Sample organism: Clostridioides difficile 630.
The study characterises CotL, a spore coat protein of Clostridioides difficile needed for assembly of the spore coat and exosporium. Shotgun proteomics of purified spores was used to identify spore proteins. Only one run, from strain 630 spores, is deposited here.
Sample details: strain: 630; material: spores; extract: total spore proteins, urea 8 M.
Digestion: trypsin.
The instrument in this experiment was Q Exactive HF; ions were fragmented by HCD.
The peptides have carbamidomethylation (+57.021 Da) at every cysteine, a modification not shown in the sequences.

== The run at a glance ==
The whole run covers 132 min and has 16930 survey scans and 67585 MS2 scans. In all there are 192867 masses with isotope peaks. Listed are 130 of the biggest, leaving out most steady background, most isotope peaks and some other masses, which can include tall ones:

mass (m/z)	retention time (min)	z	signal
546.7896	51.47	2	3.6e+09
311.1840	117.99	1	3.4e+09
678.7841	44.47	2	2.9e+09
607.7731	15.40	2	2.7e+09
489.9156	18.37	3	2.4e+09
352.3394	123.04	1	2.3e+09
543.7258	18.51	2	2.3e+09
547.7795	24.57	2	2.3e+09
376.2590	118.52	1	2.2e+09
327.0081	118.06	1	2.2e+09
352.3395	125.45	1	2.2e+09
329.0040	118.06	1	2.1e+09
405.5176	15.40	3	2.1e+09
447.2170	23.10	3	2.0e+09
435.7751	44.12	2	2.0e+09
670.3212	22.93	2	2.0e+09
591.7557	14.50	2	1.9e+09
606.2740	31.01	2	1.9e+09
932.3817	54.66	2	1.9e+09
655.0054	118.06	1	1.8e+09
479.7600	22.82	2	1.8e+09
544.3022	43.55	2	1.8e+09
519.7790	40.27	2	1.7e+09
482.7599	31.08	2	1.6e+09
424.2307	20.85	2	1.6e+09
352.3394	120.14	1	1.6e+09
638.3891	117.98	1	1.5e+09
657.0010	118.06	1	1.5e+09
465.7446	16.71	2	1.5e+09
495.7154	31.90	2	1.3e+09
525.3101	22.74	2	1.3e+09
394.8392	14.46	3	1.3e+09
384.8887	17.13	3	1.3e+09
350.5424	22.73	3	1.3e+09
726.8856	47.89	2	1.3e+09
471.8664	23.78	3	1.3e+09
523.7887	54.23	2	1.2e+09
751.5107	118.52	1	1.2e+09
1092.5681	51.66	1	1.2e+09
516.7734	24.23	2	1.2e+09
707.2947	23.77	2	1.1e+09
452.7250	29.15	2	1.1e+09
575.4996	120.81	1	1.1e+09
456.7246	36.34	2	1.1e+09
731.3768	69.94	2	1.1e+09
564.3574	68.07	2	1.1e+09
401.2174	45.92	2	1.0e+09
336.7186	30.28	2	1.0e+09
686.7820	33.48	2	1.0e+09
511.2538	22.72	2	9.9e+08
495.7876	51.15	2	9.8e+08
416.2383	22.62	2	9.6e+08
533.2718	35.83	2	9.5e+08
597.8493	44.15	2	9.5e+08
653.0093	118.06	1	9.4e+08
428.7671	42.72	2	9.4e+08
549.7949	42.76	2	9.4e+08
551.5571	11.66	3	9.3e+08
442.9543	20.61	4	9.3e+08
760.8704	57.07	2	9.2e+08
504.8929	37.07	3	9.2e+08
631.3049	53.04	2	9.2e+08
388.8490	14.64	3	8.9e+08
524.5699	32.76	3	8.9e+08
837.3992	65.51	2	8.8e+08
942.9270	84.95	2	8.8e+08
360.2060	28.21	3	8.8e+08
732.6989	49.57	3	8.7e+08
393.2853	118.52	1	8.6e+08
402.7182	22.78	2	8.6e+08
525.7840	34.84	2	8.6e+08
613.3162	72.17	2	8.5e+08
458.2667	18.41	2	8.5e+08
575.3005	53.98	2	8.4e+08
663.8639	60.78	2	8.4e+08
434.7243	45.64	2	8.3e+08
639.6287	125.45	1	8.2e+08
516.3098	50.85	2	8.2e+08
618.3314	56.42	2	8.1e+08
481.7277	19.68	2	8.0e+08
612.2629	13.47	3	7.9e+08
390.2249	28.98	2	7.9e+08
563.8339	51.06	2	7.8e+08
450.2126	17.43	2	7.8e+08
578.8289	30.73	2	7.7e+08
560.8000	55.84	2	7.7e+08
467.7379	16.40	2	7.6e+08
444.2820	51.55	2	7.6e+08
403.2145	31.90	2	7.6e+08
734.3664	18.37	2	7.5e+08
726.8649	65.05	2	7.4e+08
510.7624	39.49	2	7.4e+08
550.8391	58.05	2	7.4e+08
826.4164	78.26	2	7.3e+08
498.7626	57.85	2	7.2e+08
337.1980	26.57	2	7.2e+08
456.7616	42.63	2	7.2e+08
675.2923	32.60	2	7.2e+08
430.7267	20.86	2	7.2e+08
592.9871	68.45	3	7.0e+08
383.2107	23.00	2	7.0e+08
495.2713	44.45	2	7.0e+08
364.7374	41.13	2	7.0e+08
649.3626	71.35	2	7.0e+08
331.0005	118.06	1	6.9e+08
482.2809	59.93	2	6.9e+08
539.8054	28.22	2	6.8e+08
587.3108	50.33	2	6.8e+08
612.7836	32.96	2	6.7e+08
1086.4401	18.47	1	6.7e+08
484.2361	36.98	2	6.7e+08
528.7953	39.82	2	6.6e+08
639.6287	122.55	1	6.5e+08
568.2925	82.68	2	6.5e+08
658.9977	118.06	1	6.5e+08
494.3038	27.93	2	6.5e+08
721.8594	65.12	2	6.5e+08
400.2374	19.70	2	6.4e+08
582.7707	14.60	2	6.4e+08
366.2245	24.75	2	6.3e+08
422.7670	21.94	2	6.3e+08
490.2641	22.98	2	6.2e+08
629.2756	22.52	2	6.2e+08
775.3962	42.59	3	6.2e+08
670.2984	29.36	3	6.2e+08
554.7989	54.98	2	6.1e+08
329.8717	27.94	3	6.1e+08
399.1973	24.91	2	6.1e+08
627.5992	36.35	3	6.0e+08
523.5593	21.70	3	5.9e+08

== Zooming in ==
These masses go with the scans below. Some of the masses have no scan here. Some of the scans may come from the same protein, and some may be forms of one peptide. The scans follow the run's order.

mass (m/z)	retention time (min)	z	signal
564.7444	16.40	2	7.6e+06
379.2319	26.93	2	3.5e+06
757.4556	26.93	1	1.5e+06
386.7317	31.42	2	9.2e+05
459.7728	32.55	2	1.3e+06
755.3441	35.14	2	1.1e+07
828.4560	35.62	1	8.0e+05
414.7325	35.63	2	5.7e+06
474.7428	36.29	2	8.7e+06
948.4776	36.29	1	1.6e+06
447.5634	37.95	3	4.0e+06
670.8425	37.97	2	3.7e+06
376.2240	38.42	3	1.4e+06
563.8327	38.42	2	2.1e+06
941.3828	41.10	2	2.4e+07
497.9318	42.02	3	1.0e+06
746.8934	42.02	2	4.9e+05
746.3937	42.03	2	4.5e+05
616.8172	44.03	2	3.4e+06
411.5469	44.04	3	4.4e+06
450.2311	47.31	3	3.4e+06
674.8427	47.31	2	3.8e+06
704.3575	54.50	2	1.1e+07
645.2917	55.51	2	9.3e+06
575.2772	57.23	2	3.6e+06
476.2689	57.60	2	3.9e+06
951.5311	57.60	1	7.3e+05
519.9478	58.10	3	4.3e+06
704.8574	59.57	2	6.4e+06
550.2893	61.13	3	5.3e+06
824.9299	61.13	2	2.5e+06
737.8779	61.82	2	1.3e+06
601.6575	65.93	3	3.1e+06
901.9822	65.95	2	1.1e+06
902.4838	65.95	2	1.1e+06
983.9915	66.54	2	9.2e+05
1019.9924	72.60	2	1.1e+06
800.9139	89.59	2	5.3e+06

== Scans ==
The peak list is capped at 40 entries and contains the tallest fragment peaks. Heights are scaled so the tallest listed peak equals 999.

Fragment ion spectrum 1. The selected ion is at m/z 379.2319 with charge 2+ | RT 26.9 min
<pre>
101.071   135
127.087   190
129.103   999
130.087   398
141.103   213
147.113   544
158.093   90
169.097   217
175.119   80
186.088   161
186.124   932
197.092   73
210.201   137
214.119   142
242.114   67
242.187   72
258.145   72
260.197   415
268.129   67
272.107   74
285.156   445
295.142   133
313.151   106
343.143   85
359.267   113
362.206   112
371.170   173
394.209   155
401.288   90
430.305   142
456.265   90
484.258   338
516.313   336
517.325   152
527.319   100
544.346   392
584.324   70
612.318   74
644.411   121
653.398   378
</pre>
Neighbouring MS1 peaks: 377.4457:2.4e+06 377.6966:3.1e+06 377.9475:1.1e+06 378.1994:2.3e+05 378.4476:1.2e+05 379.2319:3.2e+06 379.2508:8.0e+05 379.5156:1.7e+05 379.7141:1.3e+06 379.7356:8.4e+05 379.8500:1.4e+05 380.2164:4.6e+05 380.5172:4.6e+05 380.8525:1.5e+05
Leading candidate: NVNAVLK, probability 99%
Protein: Cyclopropane-fatty-acyl-phospholipid synthase (cfa, Q18CS1)
Fragment annotation: 129.10 y1-H2O; 130.09 y1-NH3; 147.11 y1; 186.12 a2; 197.09 b2-NH3; 214.12 b2; 242.19 y2-H2O; 260.20 y2; 285.16 int(VNA); 359.27 y3; 430.31 y4; 527.32 y5-NH3; 544.35 y5

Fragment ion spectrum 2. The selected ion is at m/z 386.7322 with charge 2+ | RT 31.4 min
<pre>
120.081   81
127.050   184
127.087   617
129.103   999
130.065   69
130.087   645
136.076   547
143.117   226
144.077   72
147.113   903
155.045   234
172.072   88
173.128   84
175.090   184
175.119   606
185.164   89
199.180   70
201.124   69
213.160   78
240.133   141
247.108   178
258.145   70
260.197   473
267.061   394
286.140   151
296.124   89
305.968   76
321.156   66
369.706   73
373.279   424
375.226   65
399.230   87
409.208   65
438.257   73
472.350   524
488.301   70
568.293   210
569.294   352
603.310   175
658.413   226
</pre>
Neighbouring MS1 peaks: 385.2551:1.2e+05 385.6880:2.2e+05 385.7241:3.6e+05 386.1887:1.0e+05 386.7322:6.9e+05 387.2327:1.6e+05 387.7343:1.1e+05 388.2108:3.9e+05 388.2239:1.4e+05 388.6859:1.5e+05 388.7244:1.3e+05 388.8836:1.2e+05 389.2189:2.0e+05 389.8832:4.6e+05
Leading candidate: NGEVLLK, probability 45%; NGEVILK, probability 45%
The sequence fits with Ile and with Leu.
Protein: ABC-type transport system, ATP-binding component (oppD, Q18A52)
Fragment annotation for the first candidate: 129.10 y1-H2O; 130.09 y1-NH3; 144.08 a2; 147.11 y1; 155.05 b2-NH3; 172.07 b2; 260.20 y2; 286.14 int(GEV); 373.28 y3; 472.35 y4; 658.41 y6

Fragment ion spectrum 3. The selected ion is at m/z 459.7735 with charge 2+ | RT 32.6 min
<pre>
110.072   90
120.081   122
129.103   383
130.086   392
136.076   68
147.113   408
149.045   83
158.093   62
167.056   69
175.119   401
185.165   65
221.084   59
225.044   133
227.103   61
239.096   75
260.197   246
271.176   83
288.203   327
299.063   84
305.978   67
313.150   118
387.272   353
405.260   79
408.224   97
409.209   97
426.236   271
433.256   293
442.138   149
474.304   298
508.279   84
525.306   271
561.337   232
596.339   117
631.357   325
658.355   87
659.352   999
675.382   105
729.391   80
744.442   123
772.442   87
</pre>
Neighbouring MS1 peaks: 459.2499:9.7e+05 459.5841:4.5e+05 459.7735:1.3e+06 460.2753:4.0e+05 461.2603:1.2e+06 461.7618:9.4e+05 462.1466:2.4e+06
Leading candidate: RYIPEIK, probability 25%
Protein: DNA polymerase I (polA, Q18AY7), if the peptide is right
Fragment annotation: 129.10 y1-H2O; 130.09 y1-NH3; 136.08 immonium Y; 147.11 y1; 260.20 y2; 405.26 a3; 433.26 b3; 631.36 a5; 659.35 b5; 744.44 a6; 772.44 b6

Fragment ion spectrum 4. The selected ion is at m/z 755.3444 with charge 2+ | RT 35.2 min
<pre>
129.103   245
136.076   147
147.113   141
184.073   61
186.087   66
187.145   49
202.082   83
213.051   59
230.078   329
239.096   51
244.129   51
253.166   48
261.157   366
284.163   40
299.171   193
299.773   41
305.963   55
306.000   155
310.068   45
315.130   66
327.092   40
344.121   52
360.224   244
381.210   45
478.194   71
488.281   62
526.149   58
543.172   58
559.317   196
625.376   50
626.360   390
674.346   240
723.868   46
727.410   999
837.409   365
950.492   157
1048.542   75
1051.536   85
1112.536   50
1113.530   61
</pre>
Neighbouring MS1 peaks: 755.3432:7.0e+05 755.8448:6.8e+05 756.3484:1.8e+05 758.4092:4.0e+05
Leading candidate: NDNDTLYDAQVNK, probability 99%
Protein: Cyclopropane-fatty-acyl-phospholipid synthase (cfa, Q18CS1)
Fragment annotation: 129.10 y1-H2O; 136.08 immonium Y; 147.11 y1; 202.08 a2; 213.05 b2-NH3; 230.08 b2; 244.13 y2-NH3; 261.16 y2; 299.17 int(AQV); 315.13 int(DAQ); 327.09 b3-NH3; 344.12 b3; 360.22 y3; 478.19 int(YDAQ); 488.28 y4; 543.17 b5-NH3; 559.32 y5; 674.35 y6; 837.41 y7; 950.49 y8; 1051.54 y9

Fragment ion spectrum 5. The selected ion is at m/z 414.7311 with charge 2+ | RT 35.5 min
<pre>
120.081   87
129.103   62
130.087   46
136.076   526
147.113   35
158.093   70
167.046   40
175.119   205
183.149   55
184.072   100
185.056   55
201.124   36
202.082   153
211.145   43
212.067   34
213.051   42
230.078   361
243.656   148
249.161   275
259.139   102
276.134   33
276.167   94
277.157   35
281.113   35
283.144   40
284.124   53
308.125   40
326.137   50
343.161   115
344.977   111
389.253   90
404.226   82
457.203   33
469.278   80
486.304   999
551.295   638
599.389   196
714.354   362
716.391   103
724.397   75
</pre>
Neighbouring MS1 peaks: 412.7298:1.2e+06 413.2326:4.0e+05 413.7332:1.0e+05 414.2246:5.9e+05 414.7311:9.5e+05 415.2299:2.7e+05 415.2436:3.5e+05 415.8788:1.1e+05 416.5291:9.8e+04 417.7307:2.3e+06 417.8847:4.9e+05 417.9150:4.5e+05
Leading candidate: NDLPLTR, probability 99%
Protein: Cyclopropane-fatty-acyl-phospholipid synthase (cfa, Q18CS1)
Fragment annotation: 158.09 y1-NH3; 175.12 y1; 183.15 int(LP-CO); 202.08 a2; 211.15 int(LP); 212.07 b2-H2O; 213.05 b2-NH3; 230.08 b2; 243.66 y4²⁺; 259.14 y2-NH3; 276.17 y2; 326.14 b3-NH3; 343.16 b3; 389.25 y3; 469.28 y4-NH3; 486.30 y4; 599.39 y5

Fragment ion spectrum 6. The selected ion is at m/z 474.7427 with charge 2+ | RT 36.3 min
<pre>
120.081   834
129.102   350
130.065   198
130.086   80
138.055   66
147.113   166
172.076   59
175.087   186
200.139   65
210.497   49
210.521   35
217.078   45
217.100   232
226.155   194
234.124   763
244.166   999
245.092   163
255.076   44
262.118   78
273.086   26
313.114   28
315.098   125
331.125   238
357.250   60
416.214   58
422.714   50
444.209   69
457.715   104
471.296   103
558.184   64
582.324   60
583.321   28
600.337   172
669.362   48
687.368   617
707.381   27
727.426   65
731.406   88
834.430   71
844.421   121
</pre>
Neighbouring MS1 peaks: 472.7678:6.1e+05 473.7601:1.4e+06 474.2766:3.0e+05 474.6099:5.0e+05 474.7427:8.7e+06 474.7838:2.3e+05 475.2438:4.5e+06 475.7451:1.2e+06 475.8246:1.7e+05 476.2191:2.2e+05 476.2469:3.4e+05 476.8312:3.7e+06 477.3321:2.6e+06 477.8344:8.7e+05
Leading candidate: NFSENLPK, probability 99%
Protein: Cyclopropane-fatty-acyl-phospholipid synthase (cfa, Q18CS1)
Fragment annotation: 120.08 immonium F; 129.10 y1-H2O; 130.09 y1-NH3; 147.11 y1; 226.16 y2-H2O; 234.12 a2; 244.17 y2; 245.09 b2-NH3; 262.12 b2; 313.11 int(SEN-H2O); 331.13 int(SEN); 357.25 y3; 444.21 int(SENL); 471.30 y4; 582.32 y5-H2O; 600.34 y5; 669.36 y6-H2O; 687.37 y6; 834.43 y7

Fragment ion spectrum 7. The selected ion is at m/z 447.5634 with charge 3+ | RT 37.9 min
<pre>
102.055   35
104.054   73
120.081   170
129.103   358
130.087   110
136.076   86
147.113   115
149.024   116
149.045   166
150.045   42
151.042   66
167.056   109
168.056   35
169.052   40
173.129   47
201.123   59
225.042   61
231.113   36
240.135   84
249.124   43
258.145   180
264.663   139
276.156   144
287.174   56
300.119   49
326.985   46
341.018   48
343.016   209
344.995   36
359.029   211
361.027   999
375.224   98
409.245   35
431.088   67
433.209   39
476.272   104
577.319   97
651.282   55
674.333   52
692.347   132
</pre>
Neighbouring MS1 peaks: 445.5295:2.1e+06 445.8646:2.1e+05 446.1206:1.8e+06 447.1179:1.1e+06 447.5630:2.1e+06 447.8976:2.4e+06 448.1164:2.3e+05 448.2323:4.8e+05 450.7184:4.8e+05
Leading candidate: IKEFMDTTVEK, probability 99%
Protein: DNA polymerase I (polA, Q18AY7)
Fragment annotation: 102.06 immonium E; 104.05 immonium M; 120.08 immonium F; 129.10 y1-H2O; 130.09 y1-NH3; 147.11 y1; 258.15 y2-H2O; 276.16 y2; 375.22 y3; 433.21 b7²⁺; 476.27 y4; 577.32 y5; 674.33 y6-H2O; 692.35 y6

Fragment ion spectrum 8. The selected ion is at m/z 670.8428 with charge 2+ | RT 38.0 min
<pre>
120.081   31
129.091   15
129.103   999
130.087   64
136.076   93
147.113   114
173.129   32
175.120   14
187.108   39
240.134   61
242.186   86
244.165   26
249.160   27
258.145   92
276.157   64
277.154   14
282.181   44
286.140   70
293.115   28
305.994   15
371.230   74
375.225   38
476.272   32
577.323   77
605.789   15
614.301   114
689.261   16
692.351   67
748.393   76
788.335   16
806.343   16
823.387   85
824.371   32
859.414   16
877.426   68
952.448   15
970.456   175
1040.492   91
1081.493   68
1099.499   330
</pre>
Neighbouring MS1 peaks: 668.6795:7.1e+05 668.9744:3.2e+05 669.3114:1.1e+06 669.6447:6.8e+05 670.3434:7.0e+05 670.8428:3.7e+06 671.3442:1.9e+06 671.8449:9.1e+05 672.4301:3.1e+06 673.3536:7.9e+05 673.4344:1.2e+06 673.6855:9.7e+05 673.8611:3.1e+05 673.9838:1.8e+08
The same neutral mass as scan 7, at another charge and at about the same time. Recurring here: that scan's y1, y2, y3, y4, y5 and y6.
Leading candidate: IKEFMDTTVEK, probability 99%
Protein: DNA polymerase I (polA, Q18AY7)
Fragment annotation: 120.08 immonium F; 129.10 y1-H2O; 130.09 y1-NH3; 147.11 y1; 242.19 b2; 258.15 y2-H2O; 276.16 y2; 371.23 b3; 375.23 y3; 476.27 y4; 577.32 y5; 605.79 y10-NH3²⁺; 614.30 y10²⁺; 692.35 y6; 823.39 y7; 952.45 y8-H2O; 970.46 y8; 1081.49 y9-H2O; 1099.50 y9

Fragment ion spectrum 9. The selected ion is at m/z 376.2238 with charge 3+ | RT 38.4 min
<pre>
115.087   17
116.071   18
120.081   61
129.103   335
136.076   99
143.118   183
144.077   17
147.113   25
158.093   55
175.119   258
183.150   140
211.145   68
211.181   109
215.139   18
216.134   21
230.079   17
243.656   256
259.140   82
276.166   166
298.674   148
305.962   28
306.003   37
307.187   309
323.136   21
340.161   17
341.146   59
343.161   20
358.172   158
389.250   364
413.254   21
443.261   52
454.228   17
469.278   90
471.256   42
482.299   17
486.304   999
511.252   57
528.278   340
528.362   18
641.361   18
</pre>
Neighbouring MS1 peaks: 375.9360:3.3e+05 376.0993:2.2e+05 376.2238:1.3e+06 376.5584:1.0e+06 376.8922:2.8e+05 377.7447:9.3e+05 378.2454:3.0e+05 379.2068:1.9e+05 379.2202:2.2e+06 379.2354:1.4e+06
Compared with scan 5, the neutral mass is about 298.20 Da heavier. Recurring here: that scan's y1, y2, y3, y4 and y4²⁺. Moved by the same mass: that scan's b2 to 528.28 (b5 here), b3 to 641.36 (b6 here).
Leading candidate: GIKNDLPLTR, probability 99%
Protein: Cyclopropane-fatty-acyl-phospholipid synthase (cfa, Q18CS1)
Fragment annotation: 143.12 a2; 158.09 y1-NH3; 175.12 y1; 183.15 int(LP-CO); 211.15 int(LP); 215.14 int(LT); 230.08 int(ND); 243.66 y4²⁺; 259.14 y2-NH3; 276.17 y2; 343.16 int(NDL); 358.17 int(KND); 389.25 y3; 413.25 b4; 469.28 y4-NH3; 471.26 int(IKND); 486.30 y4; 511.25 b5-NH3; 528.28 b5; 641.36 b6

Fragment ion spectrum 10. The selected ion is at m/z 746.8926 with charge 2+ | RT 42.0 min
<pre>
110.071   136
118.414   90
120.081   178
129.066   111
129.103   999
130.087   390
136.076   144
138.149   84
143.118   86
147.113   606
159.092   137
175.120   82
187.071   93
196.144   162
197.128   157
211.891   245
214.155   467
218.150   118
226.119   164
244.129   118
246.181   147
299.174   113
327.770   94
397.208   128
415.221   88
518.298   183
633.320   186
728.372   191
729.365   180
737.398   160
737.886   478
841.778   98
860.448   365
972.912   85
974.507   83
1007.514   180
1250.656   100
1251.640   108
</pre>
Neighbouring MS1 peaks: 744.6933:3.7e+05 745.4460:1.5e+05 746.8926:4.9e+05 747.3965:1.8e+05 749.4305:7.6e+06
Leading candidate: QIDKFNIDNSAVK with an M+1 precursor, probability 99%
Protein: Cyclopropane-fatty-acyl-phospholipid synthase (cfa, Q18CS1)
Fragment annotation: 120.08 immonium F; 129.10 y1-H2O; 130.09 y1-NH3; 147.11 y1; 214.16 a2; 244.13 int(DK); 246.18 y2; 518.30 y5; 633.32 y6; 728.37 b6-H2O; 729.37 b6-NH3; 737.40 p-H2O²⁺; 737.89 p-NH3²⁺; 860.45 y8; 974.51 b8; 1007.51 y9; 1250.66 y11

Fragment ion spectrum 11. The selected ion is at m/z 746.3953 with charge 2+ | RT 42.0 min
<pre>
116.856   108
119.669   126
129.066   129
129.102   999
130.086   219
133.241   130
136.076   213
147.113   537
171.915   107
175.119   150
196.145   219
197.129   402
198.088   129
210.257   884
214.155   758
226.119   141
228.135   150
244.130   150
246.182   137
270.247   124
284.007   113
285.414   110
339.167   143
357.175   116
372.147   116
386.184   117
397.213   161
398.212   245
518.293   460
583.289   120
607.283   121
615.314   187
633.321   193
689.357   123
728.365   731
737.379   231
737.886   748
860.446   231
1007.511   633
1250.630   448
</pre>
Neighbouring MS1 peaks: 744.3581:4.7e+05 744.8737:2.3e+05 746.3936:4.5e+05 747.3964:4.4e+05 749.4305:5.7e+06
Leading candidate: QIDKFNIDNSAVK, probability 99%
Protein: Cyclopropane-fatty-acyl-phospholipid synthase (cfa, Q18CS1)
Fragment annotation: 129.10 y1-H2O; 130.09 y1-NH3; 147.11 y1; 214.16 a2; 228.14 int(NI); 244.13 int(DK); 246.18 y2; 339.17 b3-H2O; 357.18 b3; 518.29 y5; 615.31 b5-NH3; 633.32 y6; 728.37 b6-H2O; 737.38 p-H2O²⁺; 737.89 p-NH3²⁺; 860.45 y8; 1007.51 y9; 1250.63 y11

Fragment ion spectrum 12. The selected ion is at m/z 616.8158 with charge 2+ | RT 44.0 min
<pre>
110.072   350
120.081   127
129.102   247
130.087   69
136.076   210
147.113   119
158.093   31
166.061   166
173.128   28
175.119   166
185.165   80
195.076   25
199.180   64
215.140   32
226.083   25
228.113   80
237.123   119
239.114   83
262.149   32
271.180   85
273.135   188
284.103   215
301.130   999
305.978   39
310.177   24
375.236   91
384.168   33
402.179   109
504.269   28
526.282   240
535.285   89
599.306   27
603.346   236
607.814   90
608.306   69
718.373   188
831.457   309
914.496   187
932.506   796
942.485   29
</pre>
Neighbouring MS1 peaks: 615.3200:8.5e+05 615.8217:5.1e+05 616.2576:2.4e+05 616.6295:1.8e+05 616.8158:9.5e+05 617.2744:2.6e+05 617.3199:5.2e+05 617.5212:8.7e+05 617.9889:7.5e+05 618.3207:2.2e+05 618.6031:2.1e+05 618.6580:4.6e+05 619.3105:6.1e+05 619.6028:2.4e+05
Leading candidate: YHTIDVESLR, probability 99%
Protein: Cyclopropane-fatty-acyl-phospholipid synthase (cfa, Q18CS1)
Fragment annotation: 110.07 immonium H; 136.08 immonium Y; 158.09 y1-NH3; 175.12 y1; 215.14 int(TI); 239.11 int(HT); 271.18 y2-NH3; 273.14 a2; 301.13 b2; 375.24 y3; 384.17 b3-H2O; 402.18 b3; 526.28 y9-H2O²⁺; 535.29 y9²⁺; 603.35 y5; 607.81 p-H2O²⁺; 608.31 p-NH3²⁺; 718.37 y6; 831.46 y7; 914.50 y8-H2O; 932.51 y8

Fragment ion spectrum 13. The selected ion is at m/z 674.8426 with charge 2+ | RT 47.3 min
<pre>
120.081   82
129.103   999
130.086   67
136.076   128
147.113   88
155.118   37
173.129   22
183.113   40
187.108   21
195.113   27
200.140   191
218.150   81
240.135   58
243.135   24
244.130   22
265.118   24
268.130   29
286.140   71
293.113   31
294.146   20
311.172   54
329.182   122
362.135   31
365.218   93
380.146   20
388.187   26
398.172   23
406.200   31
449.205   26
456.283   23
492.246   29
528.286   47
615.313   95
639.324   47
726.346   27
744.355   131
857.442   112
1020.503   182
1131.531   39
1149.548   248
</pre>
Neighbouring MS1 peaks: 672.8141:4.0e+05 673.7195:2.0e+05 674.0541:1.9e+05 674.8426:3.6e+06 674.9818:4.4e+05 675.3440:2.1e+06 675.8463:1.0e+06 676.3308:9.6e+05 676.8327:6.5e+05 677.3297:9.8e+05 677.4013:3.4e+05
Leading candidate: AKEYIESYFAK, probability 99%
Protein: DNA polymerase I (polA, Q18AY7)
Fragment annotation: 120.08 immonium F; 129.10 y1-H2O; 130.09 y1-NH3; 136.08 immonium Y; 147.11 y1; 183.11 b2-NH3; 200.14 b2; 218.15 y2; 243.14 int(IE); 265.12 int(EY-CO); 293.11 int(EY); 311.17 b3-H2O; 329.18 b3; 362.14 int(ESY-H2O); 365.22 y3; 380.15 int(ESY); 388.19 int(EYI-H2O); 398.17 int(SYF); 406.20 int(EYI); 492.25 b4; 528.29 y4; 615.31 y5; 639.32 y10²⁺; 726.35 y6-H2O; 744.36 y6; 857.44 y7; 1020.50 y8; 1131.53 b9; 1149.55 y9

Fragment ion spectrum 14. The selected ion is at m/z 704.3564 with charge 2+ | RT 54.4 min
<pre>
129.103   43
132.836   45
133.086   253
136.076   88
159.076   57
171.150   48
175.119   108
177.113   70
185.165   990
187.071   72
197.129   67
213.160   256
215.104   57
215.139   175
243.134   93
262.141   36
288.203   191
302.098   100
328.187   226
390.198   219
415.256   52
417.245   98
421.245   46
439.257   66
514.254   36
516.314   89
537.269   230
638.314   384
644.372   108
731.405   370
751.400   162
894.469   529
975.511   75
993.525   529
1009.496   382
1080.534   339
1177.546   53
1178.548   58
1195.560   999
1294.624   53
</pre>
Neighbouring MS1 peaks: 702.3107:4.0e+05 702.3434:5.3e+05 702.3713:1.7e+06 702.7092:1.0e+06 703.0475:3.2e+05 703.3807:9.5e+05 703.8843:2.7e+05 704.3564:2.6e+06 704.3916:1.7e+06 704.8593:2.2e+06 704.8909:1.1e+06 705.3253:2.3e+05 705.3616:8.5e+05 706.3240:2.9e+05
Leading candidate: LVDADYSQVELR, probability 99%
Protein: DNA polymerase I (polA, Q18AY7)
Fragment annotation: 136.08 immonium Y; 159.08 int(DA-CO); 175.12 y1; 185.17 a2; 187.07 int(DA); 213.16 b2; 215.10 int(VD); 215.14 int(EL-CO); 243.13 int(EL); 288.20 y2; 302.10 int(DAD); 328.19 b3; 417.25 y3; 514.25 b5; 516.31 y4; 644.37 y5; 731.41 y6; 894.47 y7; 1009.50 y8; 1080.53 y9; 1177.55 y10-H2O; 1178.55 y10-H2O iso1; 1195.56 y10; 1294.62 y11

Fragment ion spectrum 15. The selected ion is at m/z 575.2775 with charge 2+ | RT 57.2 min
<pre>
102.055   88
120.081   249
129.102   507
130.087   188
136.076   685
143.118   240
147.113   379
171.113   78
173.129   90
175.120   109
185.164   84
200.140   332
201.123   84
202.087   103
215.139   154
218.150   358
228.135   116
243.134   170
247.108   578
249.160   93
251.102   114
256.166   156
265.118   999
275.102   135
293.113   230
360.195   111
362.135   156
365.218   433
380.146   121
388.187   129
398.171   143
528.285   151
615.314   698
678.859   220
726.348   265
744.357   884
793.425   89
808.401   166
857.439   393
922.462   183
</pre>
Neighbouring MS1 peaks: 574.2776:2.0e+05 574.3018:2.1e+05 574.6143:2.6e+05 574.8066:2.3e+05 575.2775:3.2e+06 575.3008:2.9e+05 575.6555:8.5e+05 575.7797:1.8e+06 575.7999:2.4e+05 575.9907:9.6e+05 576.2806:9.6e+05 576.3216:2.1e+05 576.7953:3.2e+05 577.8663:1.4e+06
Against scan 13, this peptide measures about 199.13 Da lighter. The peaks in common include that scan's y1, y2, y3, y4, y5, y6 and y7. Moved by the same mass: that scan's b4 to 293.11 (b2 here).
Leading candidate: EYIESYFAK, probability 99%
Protein: DNA polymerase I (polA, Q18AY7)
Fragment annotation: 102.06 a1; 120.08 immonium F; 129.10 y1-H2O; 130.09 y1-NH3; 136.08 immonium Y; 147.11 y1; 200.14 y2-H2O; 201.12 y2-NH3; 215.14 int(IE-CO); 218.15 y2; 243.13 int(IE); 251.10 int(SY); 265.12 a2; 275.10 b2-H2O; 293.11 b2; 362.14 int(ESY-H2O); 365.22 y3; 380.15 int(ESY); 388.19 b3-H2O; 398.17 int(SYF); 528.29 y4; 615.31 y5; 726.35 y6-H2O; 744.36 y6; 857.44 y7

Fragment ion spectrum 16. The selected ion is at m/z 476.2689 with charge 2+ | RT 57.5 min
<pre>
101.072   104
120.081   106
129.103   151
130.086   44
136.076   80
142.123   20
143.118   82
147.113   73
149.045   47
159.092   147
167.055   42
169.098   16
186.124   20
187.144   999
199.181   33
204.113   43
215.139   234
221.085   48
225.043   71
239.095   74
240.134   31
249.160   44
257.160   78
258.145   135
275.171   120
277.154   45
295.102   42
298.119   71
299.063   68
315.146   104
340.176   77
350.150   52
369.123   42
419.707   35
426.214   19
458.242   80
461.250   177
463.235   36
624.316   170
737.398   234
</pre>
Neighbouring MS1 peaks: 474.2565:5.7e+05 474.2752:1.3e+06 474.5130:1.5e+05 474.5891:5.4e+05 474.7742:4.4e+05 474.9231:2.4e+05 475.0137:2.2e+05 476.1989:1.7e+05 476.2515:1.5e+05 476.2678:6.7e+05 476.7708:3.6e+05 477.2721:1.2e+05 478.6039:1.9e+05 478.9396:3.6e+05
Leading candidate: TLLYWQK, probability 99%
Protein: Cyclopropane-fatty-acyl-phospholipid synthase (cfa, Q18CS1)
Fragment annotation: 101.07 immonium Q; 129.10 y1-H2O; 130.09 y1-NH3; 136.08 immonium Y; 147.11 y1; 159.09 immonium W; 187.14 a2; 215.14 b2; 249.16 int(LY-CO); 257.16 y2-H2O; 258.15 y2-NH3; 275.17 y2; 277.15 int(LY); 315.15 int(WQ); 350.15 int(YW); 461.25 y3; 463.24 int(LYW); 624.32 y4; 737.40 y5

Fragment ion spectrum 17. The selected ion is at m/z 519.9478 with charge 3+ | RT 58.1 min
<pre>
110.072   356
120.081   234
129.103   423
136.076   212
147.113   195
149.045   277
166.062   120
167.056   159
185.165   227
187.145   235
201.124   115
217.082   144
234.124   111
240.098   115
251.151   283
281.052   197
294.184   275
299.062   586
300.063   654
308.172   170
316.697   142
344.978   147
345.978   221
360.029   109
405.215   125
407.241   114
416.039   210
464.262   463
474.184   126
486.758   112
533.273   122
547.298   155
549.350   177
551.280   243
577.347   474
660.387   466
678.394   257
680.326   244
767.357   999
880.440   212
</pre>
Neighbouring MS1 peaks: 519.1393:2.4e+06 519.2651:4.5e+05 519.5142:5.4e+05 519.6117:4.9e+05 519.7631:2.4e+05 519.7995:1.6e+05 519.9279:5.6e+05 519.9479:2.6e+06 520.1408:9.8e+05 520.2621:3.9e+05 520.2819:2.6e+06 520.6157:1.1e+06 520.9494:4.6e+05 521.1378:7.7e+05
Leading candidate: IHGVGITLSEEQFK, probability 99%
Protein: Cyclopropane-fatty-acyl-phospholipid synthase (cfa, Q18CS1)
Fragment annotation: 110.07 immonium H; 120.08 immonium F; 129.10 y1-H2O; 147.11 y1; 201.12 int(LS); 217.08 int(SE); 251.15 b2; 294.18 y2; 308.17 b3; 405.22 y3-NH3; 407.24 b4; 464.26 b5; 474.18 int(SEEQ); 533.27 y4-H2O; 549.35 a6; 551.28 y4; 577.35 b6; 660.39 b7-H2O; 678.39 b7; 680.33 y5; 767.36 y6; 880.44 y7

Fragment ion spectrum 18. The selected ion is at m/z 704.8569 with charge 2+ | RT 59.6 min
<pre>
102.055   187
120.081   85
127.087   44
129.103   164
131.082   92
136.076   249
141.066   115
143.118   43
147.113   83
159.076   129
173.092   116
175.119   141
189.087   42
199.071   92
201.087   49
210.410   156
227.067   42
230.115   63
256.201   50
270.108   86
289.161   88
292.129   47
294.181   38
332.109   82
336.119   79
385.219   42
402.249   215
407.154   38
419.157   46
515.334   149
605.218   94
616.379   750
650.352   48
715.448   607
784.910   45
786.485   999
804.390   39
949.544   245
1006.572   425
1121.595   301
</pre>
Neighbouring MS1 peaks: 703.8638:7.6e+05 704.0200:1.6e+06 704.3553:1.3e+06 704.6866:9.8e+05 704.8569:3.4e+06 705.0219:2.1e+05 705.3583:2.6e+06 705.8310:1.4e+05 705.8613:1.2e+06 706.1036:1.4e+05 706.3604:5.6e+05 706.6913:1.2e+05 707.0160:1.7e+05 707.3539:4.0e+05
Leading candidate: ASEDGYAVTILNR, probability 99%
Protein: DNA polymerase I (polA, Q18AY7)
Fragment annotation: 102.06 immonium E; 131.08 a2; 136.08 immonium Y; 141.07 b2-H2O; 159.08 b2; 175.12 y1; 270.11 b3-H2O; 289.16 y2; 292.13 int(GYA); 332.11 int(SED); 336.12 int(DGY); 385.22 y3-NH3; 402.25 y3; 407.15 int(DGYA); 515.33 y4; 605.22 b6-H2O; 616.38 y5; 715.45 y6; 786.49 y7; 949.54 y8; 1006.57 y9; 1121.60 y10

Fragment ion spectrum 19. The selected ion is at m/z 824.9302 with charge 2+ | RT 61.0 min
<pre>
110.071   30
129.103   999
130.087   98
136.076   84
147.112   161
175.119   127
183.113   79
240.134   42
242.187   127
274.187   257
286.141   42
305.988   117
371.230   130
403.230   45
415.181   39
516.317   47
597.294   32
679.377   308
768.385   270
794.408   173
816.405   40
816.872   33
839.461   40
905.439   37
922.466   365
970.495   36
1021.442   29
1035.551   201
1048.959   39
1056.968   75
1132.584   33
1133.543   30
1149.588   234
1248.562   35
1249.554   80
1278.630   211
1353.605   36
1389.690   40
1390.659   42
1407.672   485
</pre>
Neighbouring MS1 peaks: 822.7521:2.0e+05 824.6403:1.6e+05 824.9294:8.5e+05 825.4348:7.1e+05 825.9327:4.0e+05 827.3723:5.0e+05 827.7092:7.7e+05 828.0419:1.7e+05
Leading candidate: IKEENLQDYLEVR, probability 99%
Protein: Cyclopropane-fatty-acyl-phospholipid synthase (cfa, Q18CS1)
Fragment annotation: 136.08 immonium Y; 175.12 y1; 242.19 b2; 274.19 y2; 371.23 b3; 403.23 y3; 516.32 y4; 597.29 b5-NH3; 679.38 y5; 768.39 y12²⁺; 794.41 y6; 816.41 p-NH3²⁺; 905.44 y7-NH3; 922.47 y7; 970.50 b8; 1035.55 y8; 1132.58 y9-NH3; 1133.54 b9; 1149.59 y9; 1278.63 y10; 1389.69 y11-H2O; 1390.66 y11-NH3; 1407.67 y11

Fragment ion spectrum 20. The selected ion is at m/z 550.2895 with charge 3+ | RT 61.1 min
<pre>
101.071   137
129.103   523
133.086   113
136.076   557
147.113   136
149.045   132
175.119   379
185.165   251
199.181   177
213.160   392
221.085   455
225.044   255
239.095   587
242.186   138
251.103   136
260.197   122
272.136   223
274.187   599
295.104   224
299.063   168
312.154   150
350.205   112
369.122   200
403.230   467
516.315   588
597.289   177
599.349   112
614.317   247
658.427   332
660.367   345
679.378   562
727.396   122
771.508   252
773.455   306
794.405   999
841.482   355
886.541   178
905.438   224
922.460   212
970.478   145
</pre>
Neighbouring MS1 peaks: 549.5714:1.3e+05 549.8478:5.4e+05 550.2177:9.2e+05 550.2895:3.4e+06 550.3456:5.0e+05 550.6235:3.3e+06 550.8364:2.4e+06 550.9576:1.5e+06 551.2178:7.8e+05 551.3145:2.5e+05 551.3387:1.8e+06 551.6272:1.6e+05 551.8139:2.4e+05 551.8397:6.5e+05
The same neutral mass as scan 19, at another charge and at about the same time. Recurring here: scan 19's b8, y1, y2, y3, y4, y5, y6 and y7.
Leading candidate: IKEENLQDYLEVR, probability 99%
Protein: Cyclopropane-fatty-acyl-phospholipid synthase (cfa, Q18CS1)
Fragment annotation: 101.07 immonium Q; 136.08 immonium Y; 175.12 y1; 242.19 b2; 274.19 y2; 403.23 y3; 516.32 y4; 597.29 b5-NH3; 614.32 b5; 679.38 y5; 727.40 b6; 794.41 y6; 905.44 y7-NH3; 922.46 y7; 970.48 b8

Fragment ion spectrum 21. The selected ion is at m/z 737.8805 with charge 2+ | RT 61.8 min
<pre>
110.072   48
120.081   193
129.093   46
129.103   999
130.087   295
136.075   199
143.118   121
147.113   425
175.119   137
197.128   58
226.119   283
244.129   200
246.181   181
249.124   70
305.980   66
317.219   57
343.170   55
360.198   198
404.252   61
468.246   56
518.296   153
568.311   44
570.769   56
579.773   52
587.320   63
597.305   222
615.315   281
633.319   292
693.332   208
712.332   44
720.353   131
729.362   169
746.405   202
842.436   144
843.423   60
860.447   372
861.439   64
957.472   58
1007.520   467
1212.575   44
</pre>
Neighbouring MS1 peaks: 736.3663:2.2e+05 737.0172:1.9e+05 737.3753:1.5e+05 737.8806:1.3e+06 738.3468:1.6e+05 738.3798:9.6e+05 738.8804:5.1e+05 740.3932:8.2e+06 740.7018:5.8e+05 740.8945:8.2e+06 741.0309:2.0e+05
Against scan 11, the neutral mass is about 17.03 Da lighter. Recurring here: scan 11's y1, y2, y5, y6, y8 and y9.
Leading candidate: [Gln->pyro-Glu]-QIDKFNIDNSAVK, probability 99%
Protein: Cyclopropane-fatty-acyl-phospholipid synthase (cfa, Q18CS1)
Fragment annotation: 120.08 immonium F; 129.10 y1-H2O; 130.09 y1-NH3; 147.11 y1; 197.13 a2; 244.13 int(DK); 246.18 y2; 317.22 y3; 404.25 y4; 468.25 b4; 518.30 y5; 568.31 y10²⁺; 570.77 b10-H2O²⁺; 579.77 b10²⁺; 587.32 a5; 597.31 b5-H2O; 615.32 b5; 633.32 y6; 712.33 b6-NH3; 729.36 b6; 746.41 y7; 842.44 b7; 843.42 y8-NH3; 860.45 y8; 957.47 b8; 1007.52 y9

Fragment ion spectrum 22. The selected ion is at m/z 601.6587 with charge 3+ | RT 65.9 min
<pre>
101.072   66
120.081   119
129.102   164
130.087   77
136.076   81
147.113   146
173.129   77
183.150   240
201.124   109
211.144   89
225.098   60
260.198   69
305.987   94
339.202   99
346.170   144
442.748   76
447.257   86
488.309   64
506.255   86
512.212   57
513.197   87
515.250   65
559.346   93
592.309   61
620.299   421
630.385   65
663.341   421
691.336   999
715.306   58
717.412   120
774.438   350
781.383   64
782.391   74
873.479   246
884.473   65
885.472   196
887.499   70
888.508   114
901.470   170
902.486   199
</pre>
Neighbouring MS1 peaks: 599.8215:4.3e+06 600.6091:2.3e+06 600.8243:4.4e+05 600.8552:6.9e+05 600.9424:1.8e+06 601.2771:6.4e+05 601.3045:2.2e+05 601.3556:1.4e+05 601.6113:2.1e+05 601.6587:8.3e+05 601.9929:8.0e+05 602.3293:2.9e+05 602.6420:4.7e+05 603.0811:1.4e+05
Leading candidate: RFAMNAPIQGSAADIIK, probability 99%
Protein: DNA polymerase I (polA, Q18AY7)
Fragment annotation: 101.07 immonium Q; 120.08 immonium F; 129.10 y1-H2O; 130.09 y1-NH3; 147.11 y1; 183.15 int(PI-CO); 211.14 int(PI); 260.20 y2; 339.20 int(PIQ); 346.17 b6²⁺; 442.75 y9-H2O²⁺; 488.31 y4; 506.26 b4; 559.35 y5; 620.30 b5; 630.39 y6; 663.34 a6; 691.34 b6; 717.41 y7; 774.44 y8; 873.48 a8; 885.47 y9-NH3; 901.47 b8

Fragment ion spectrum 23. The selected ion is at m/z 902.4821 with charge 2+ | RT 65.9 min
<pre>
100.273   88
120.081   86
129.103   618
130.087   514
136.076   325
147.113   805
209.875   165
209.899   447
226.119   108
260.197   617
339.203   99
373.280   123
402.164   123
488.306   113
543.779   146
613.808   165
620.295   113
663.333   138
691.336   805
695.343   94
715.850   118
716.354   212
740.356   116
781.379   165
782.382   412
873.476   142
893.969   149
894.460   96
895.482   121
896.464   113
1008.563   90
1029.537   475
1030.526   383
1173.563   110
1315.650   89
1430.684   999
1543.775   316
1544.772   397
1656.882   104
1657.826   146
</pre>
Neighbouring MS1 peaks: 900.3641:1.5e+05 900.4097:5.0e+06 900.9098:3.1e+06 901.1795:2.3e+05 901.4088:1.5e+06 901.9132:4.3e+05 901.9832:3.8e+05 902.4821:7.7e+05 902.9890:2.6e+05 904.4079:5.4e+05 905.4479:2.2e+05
Leading candidate: RFAMNAPIQGSAADIIK with an M+1 precursor, probability 99%
Protein: DNA polymerase I (polA, Q18AY7)
Fragment annotation: 120.08 immonium F; 129.10 y1-H2O; 130.09 y1-NH3; 147.11 y1; 260.20 y2; 339.20 int(PIQ); 373.28 y3; 488.31 y4; 543.78 b10²⁺; 613.81 b12-H2O²⁺; 620.30 b5; 691.34 b6; 715.85 b14²⁺; 716.35 b14²⁺ iso1; 1029.54 b9; 1173.56 b11; 1315.65 b13; 1430.68 b14; 1543.78 b15; 1544.77 b15 iso1; 1656.88 b16

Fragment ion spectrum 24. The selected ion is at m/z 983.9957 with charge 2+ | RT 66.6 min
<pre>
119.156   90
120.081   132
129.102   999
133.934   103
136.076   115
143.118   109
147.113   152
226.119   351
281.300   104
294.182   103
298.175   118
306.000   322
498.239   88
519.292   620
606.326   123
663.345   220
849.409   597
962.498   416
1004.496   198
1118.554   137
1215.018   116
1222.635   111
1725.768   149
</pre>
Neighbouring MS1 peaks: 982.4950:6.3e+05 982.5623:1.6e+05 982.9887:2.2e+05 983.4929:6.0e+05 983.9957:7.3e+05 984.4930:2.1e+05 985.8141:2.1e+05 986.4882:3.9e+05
Leading candidate: LKDEEEFLIGEGSPQFK with an M+1 precursor, probability 99%
Protein: Cyclopropane-fatty-acyl-phospholipid synthase (cfa, Q18CS1)
Fragment annotation: 120.08 immonium F; 129.10 y1-H2O; 147.11 y1; 226.12 int(PQ); 294.18 y2; 519.29 y4; 606.33 y5; 663.35 y6; 849.41 y8; 962.50 y9; 1004.50 b8; 1222.64 y11

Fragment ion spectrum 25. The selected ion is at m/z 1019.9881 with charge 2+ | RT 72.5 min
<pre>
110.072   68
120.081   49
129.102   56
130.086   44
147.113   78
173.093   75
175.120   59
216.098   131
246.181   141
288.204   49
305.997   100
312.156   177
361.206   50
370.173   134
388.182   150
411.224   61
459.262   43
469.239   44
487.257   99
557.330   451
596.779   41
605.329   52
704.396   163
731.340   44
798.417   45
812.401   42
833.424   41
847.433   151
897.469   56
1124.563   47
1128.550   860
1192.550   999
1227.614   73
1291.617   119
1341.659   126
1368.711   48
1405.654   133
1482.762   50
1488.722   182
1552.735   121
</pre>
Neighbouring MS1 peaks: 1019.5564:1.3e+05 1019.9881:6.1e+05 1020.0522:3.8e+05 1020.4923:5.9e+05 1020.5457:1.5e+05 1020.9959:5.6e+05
Leading candidate: TASQVFNVPM[Oxidation]EDVTSELR, probability 99%
Protein: DNA polymerase I (polA, Q18AY7)
Fragment annotation: 120.08 immonium F; 173.09 b2; 175.12 y1; 216.10 int(SQ); 288.20 y2; 370.17 b4-H2O; 388.18 b4; 469.24 b5-H2O; 487.26 b5; 596.78 y10²⁺; 605.33 y5; 704.40 y6; 731.34 b7-NH3; 847.43 b8; 1128.55 y10-CH4SO; 1192.55 y10; 1291.62 y11; 1405.65 y12; 1552.74 y13

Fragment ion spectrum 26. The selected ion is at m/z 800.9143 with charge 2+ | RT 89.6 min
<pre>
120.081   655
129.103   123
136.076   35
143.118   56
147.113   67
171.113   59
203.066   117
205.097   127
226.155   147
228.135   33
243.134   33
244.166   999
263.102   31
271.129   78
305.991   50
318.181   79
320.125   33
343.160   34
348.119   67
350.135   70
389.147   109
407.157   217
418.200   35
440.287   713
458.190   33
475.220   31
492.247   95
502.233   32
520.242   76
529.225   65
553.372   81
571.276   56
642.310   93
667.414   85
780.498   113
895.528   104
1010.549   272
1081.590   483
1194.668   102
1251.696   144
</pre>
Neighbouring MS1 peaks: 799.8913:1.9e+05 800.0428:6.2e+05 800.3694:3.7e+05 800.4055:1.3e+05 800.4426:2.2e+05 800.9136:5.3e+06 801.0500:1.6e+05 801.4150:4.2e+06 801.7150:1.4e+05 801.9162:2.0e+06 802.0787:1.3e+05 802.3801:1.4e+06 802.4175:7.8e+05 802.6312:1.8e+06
Leading candidate: SDFGLADDLNIPVPK, probability 99%
Protein: DNA polymerase I (polA, Q18AY7)
Fragment annotation: 120.08 immonium F; 129.10 y1-H2O; 143.12 int(GL-CO); 147.11 y1; 171.11 int(GL); 203.07 b2; 205.10 int(FG); 226.16 y2-H2O; 228.14 int(LN); 244.17 y2; 263.10 int(DF); 318.18 int(FGL); 320.13 int(DFG); 343.16 int(DLN); 350.14 b3; 389.15 b4-H2O; 407.16 b4; 440.29 y4; 458.19 int(DDLN); 492.25 a5; 502.23 b5-H2O; 520.24 b5; 553.37 y5; 667.41 y6; 780.50 y7; 895.53 y8; 1010.55 y9; 1081.59 y10; 1194.67 y11; 1251.70 y12

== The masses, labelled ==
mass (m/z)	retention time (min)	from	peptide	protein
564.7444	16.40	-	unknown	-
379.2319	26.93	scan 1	NVNAVLK	cfa
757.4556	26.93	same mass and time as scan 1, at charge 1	NVNAVLK	cfa
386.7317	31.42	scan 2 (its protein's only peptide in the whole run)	NGEVLLK (I or L uncertain)	oppD (rests on one peptide)
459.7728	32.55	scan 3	RYIPEIK (only a guess)	polA, if the peptide is right
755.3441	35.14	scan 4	NDNDTLYDAQVNK	cfa
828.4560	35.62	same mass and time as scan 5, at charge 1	NDLPLTR	cfa
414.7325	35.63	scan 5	NDLPLTR	cfa
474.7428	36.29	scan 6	NFSENLPK	cfa
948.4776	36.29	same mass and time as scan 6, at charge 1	NFSENLPK	cfa
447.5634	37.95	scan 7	IKEFMDTTVEK	polA
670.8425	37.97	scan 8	IKEFMDTTVEK	polA
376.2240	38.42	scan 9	GIKNDLPLTR	cfa
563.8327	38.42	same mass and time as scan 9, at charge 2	GIKNDLPLTR	cfa
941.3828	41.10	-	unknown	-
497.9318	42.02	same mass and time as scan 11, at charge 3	QIDKFNIDNSAVK	cfa
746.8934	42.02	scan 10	QIDKFNIDNSAVK with an M+1 precursor	cfa
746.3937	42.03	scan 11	QIDKFNIDNSAVK	cfa
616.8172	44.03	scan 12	YHTIDVESLR	cfa
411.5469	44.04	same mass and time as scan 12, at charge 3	YHTIDVESLR	cfa
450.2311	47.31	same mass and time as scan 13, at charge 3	AKEYIESYFAK	polA
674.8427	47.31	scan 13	AKEYIESYFAK	polA
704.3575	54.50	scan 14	LVDADYSQVELR	polA
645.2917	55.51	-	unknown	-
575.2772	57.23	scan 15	EYIESYFAK	polA
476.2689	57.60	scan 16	TLLYWQK	cfa
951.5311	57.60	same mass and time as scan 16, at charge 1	TLLYWQK	cfa
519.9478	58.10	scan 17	IHGVGITLSEEQFK	cfa
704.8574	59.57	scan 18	ASEDGYAVTILNR	polA
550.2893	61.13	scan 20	IKEENLQDYLEVR	cfa
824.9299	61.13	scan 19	IKEENLQDYLEVR	cfa
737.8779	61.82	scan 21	[Gln->pyro-Glu]-QIDKFNIDNSAVK	cfa
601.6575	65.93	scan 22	RFAMNAPIQGSAADIIK	polA
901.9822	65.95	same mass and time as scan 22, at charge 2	RFAMNAPIQGSAADIIK	polA
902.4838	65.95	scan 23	RFAMNAPIQGSAADIIK with an M+1 precursor	polA
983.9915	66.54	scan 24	LKDEEEFLIGEGSPQFK with an M+1 precursor	cfa
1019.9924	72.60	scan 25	TASQVFNVPM[Oxidation]EDVTSELR	polA
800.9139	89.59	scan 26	SDFGLADDLNIPVPK	polA

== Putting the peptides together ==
- Scans 1, 4, 5, 6, 9, 10, 11, 12, 16, 17, 19, 20, 21 and 24: 11 peptides of Cyclopropane-fatty-acyl-phospholipid synthase (cfa, Q18CS1). These scans cover residues 24-40, 85-97, 141-153, 189-202, 208-220, 257-263, 310-319, 325-339 and 378-387 of its 395 residues.
- Scans 7, 8, 13, 14, 15, 18, 22, 23, 25 and 26: 8 peptides of DNA polymerase I (polA, Q18AY7). These scans cover residues 655-666, 691-708, 723-748, 752-775 and 795-811 of its 882 residues. Scan 3 may belong here too.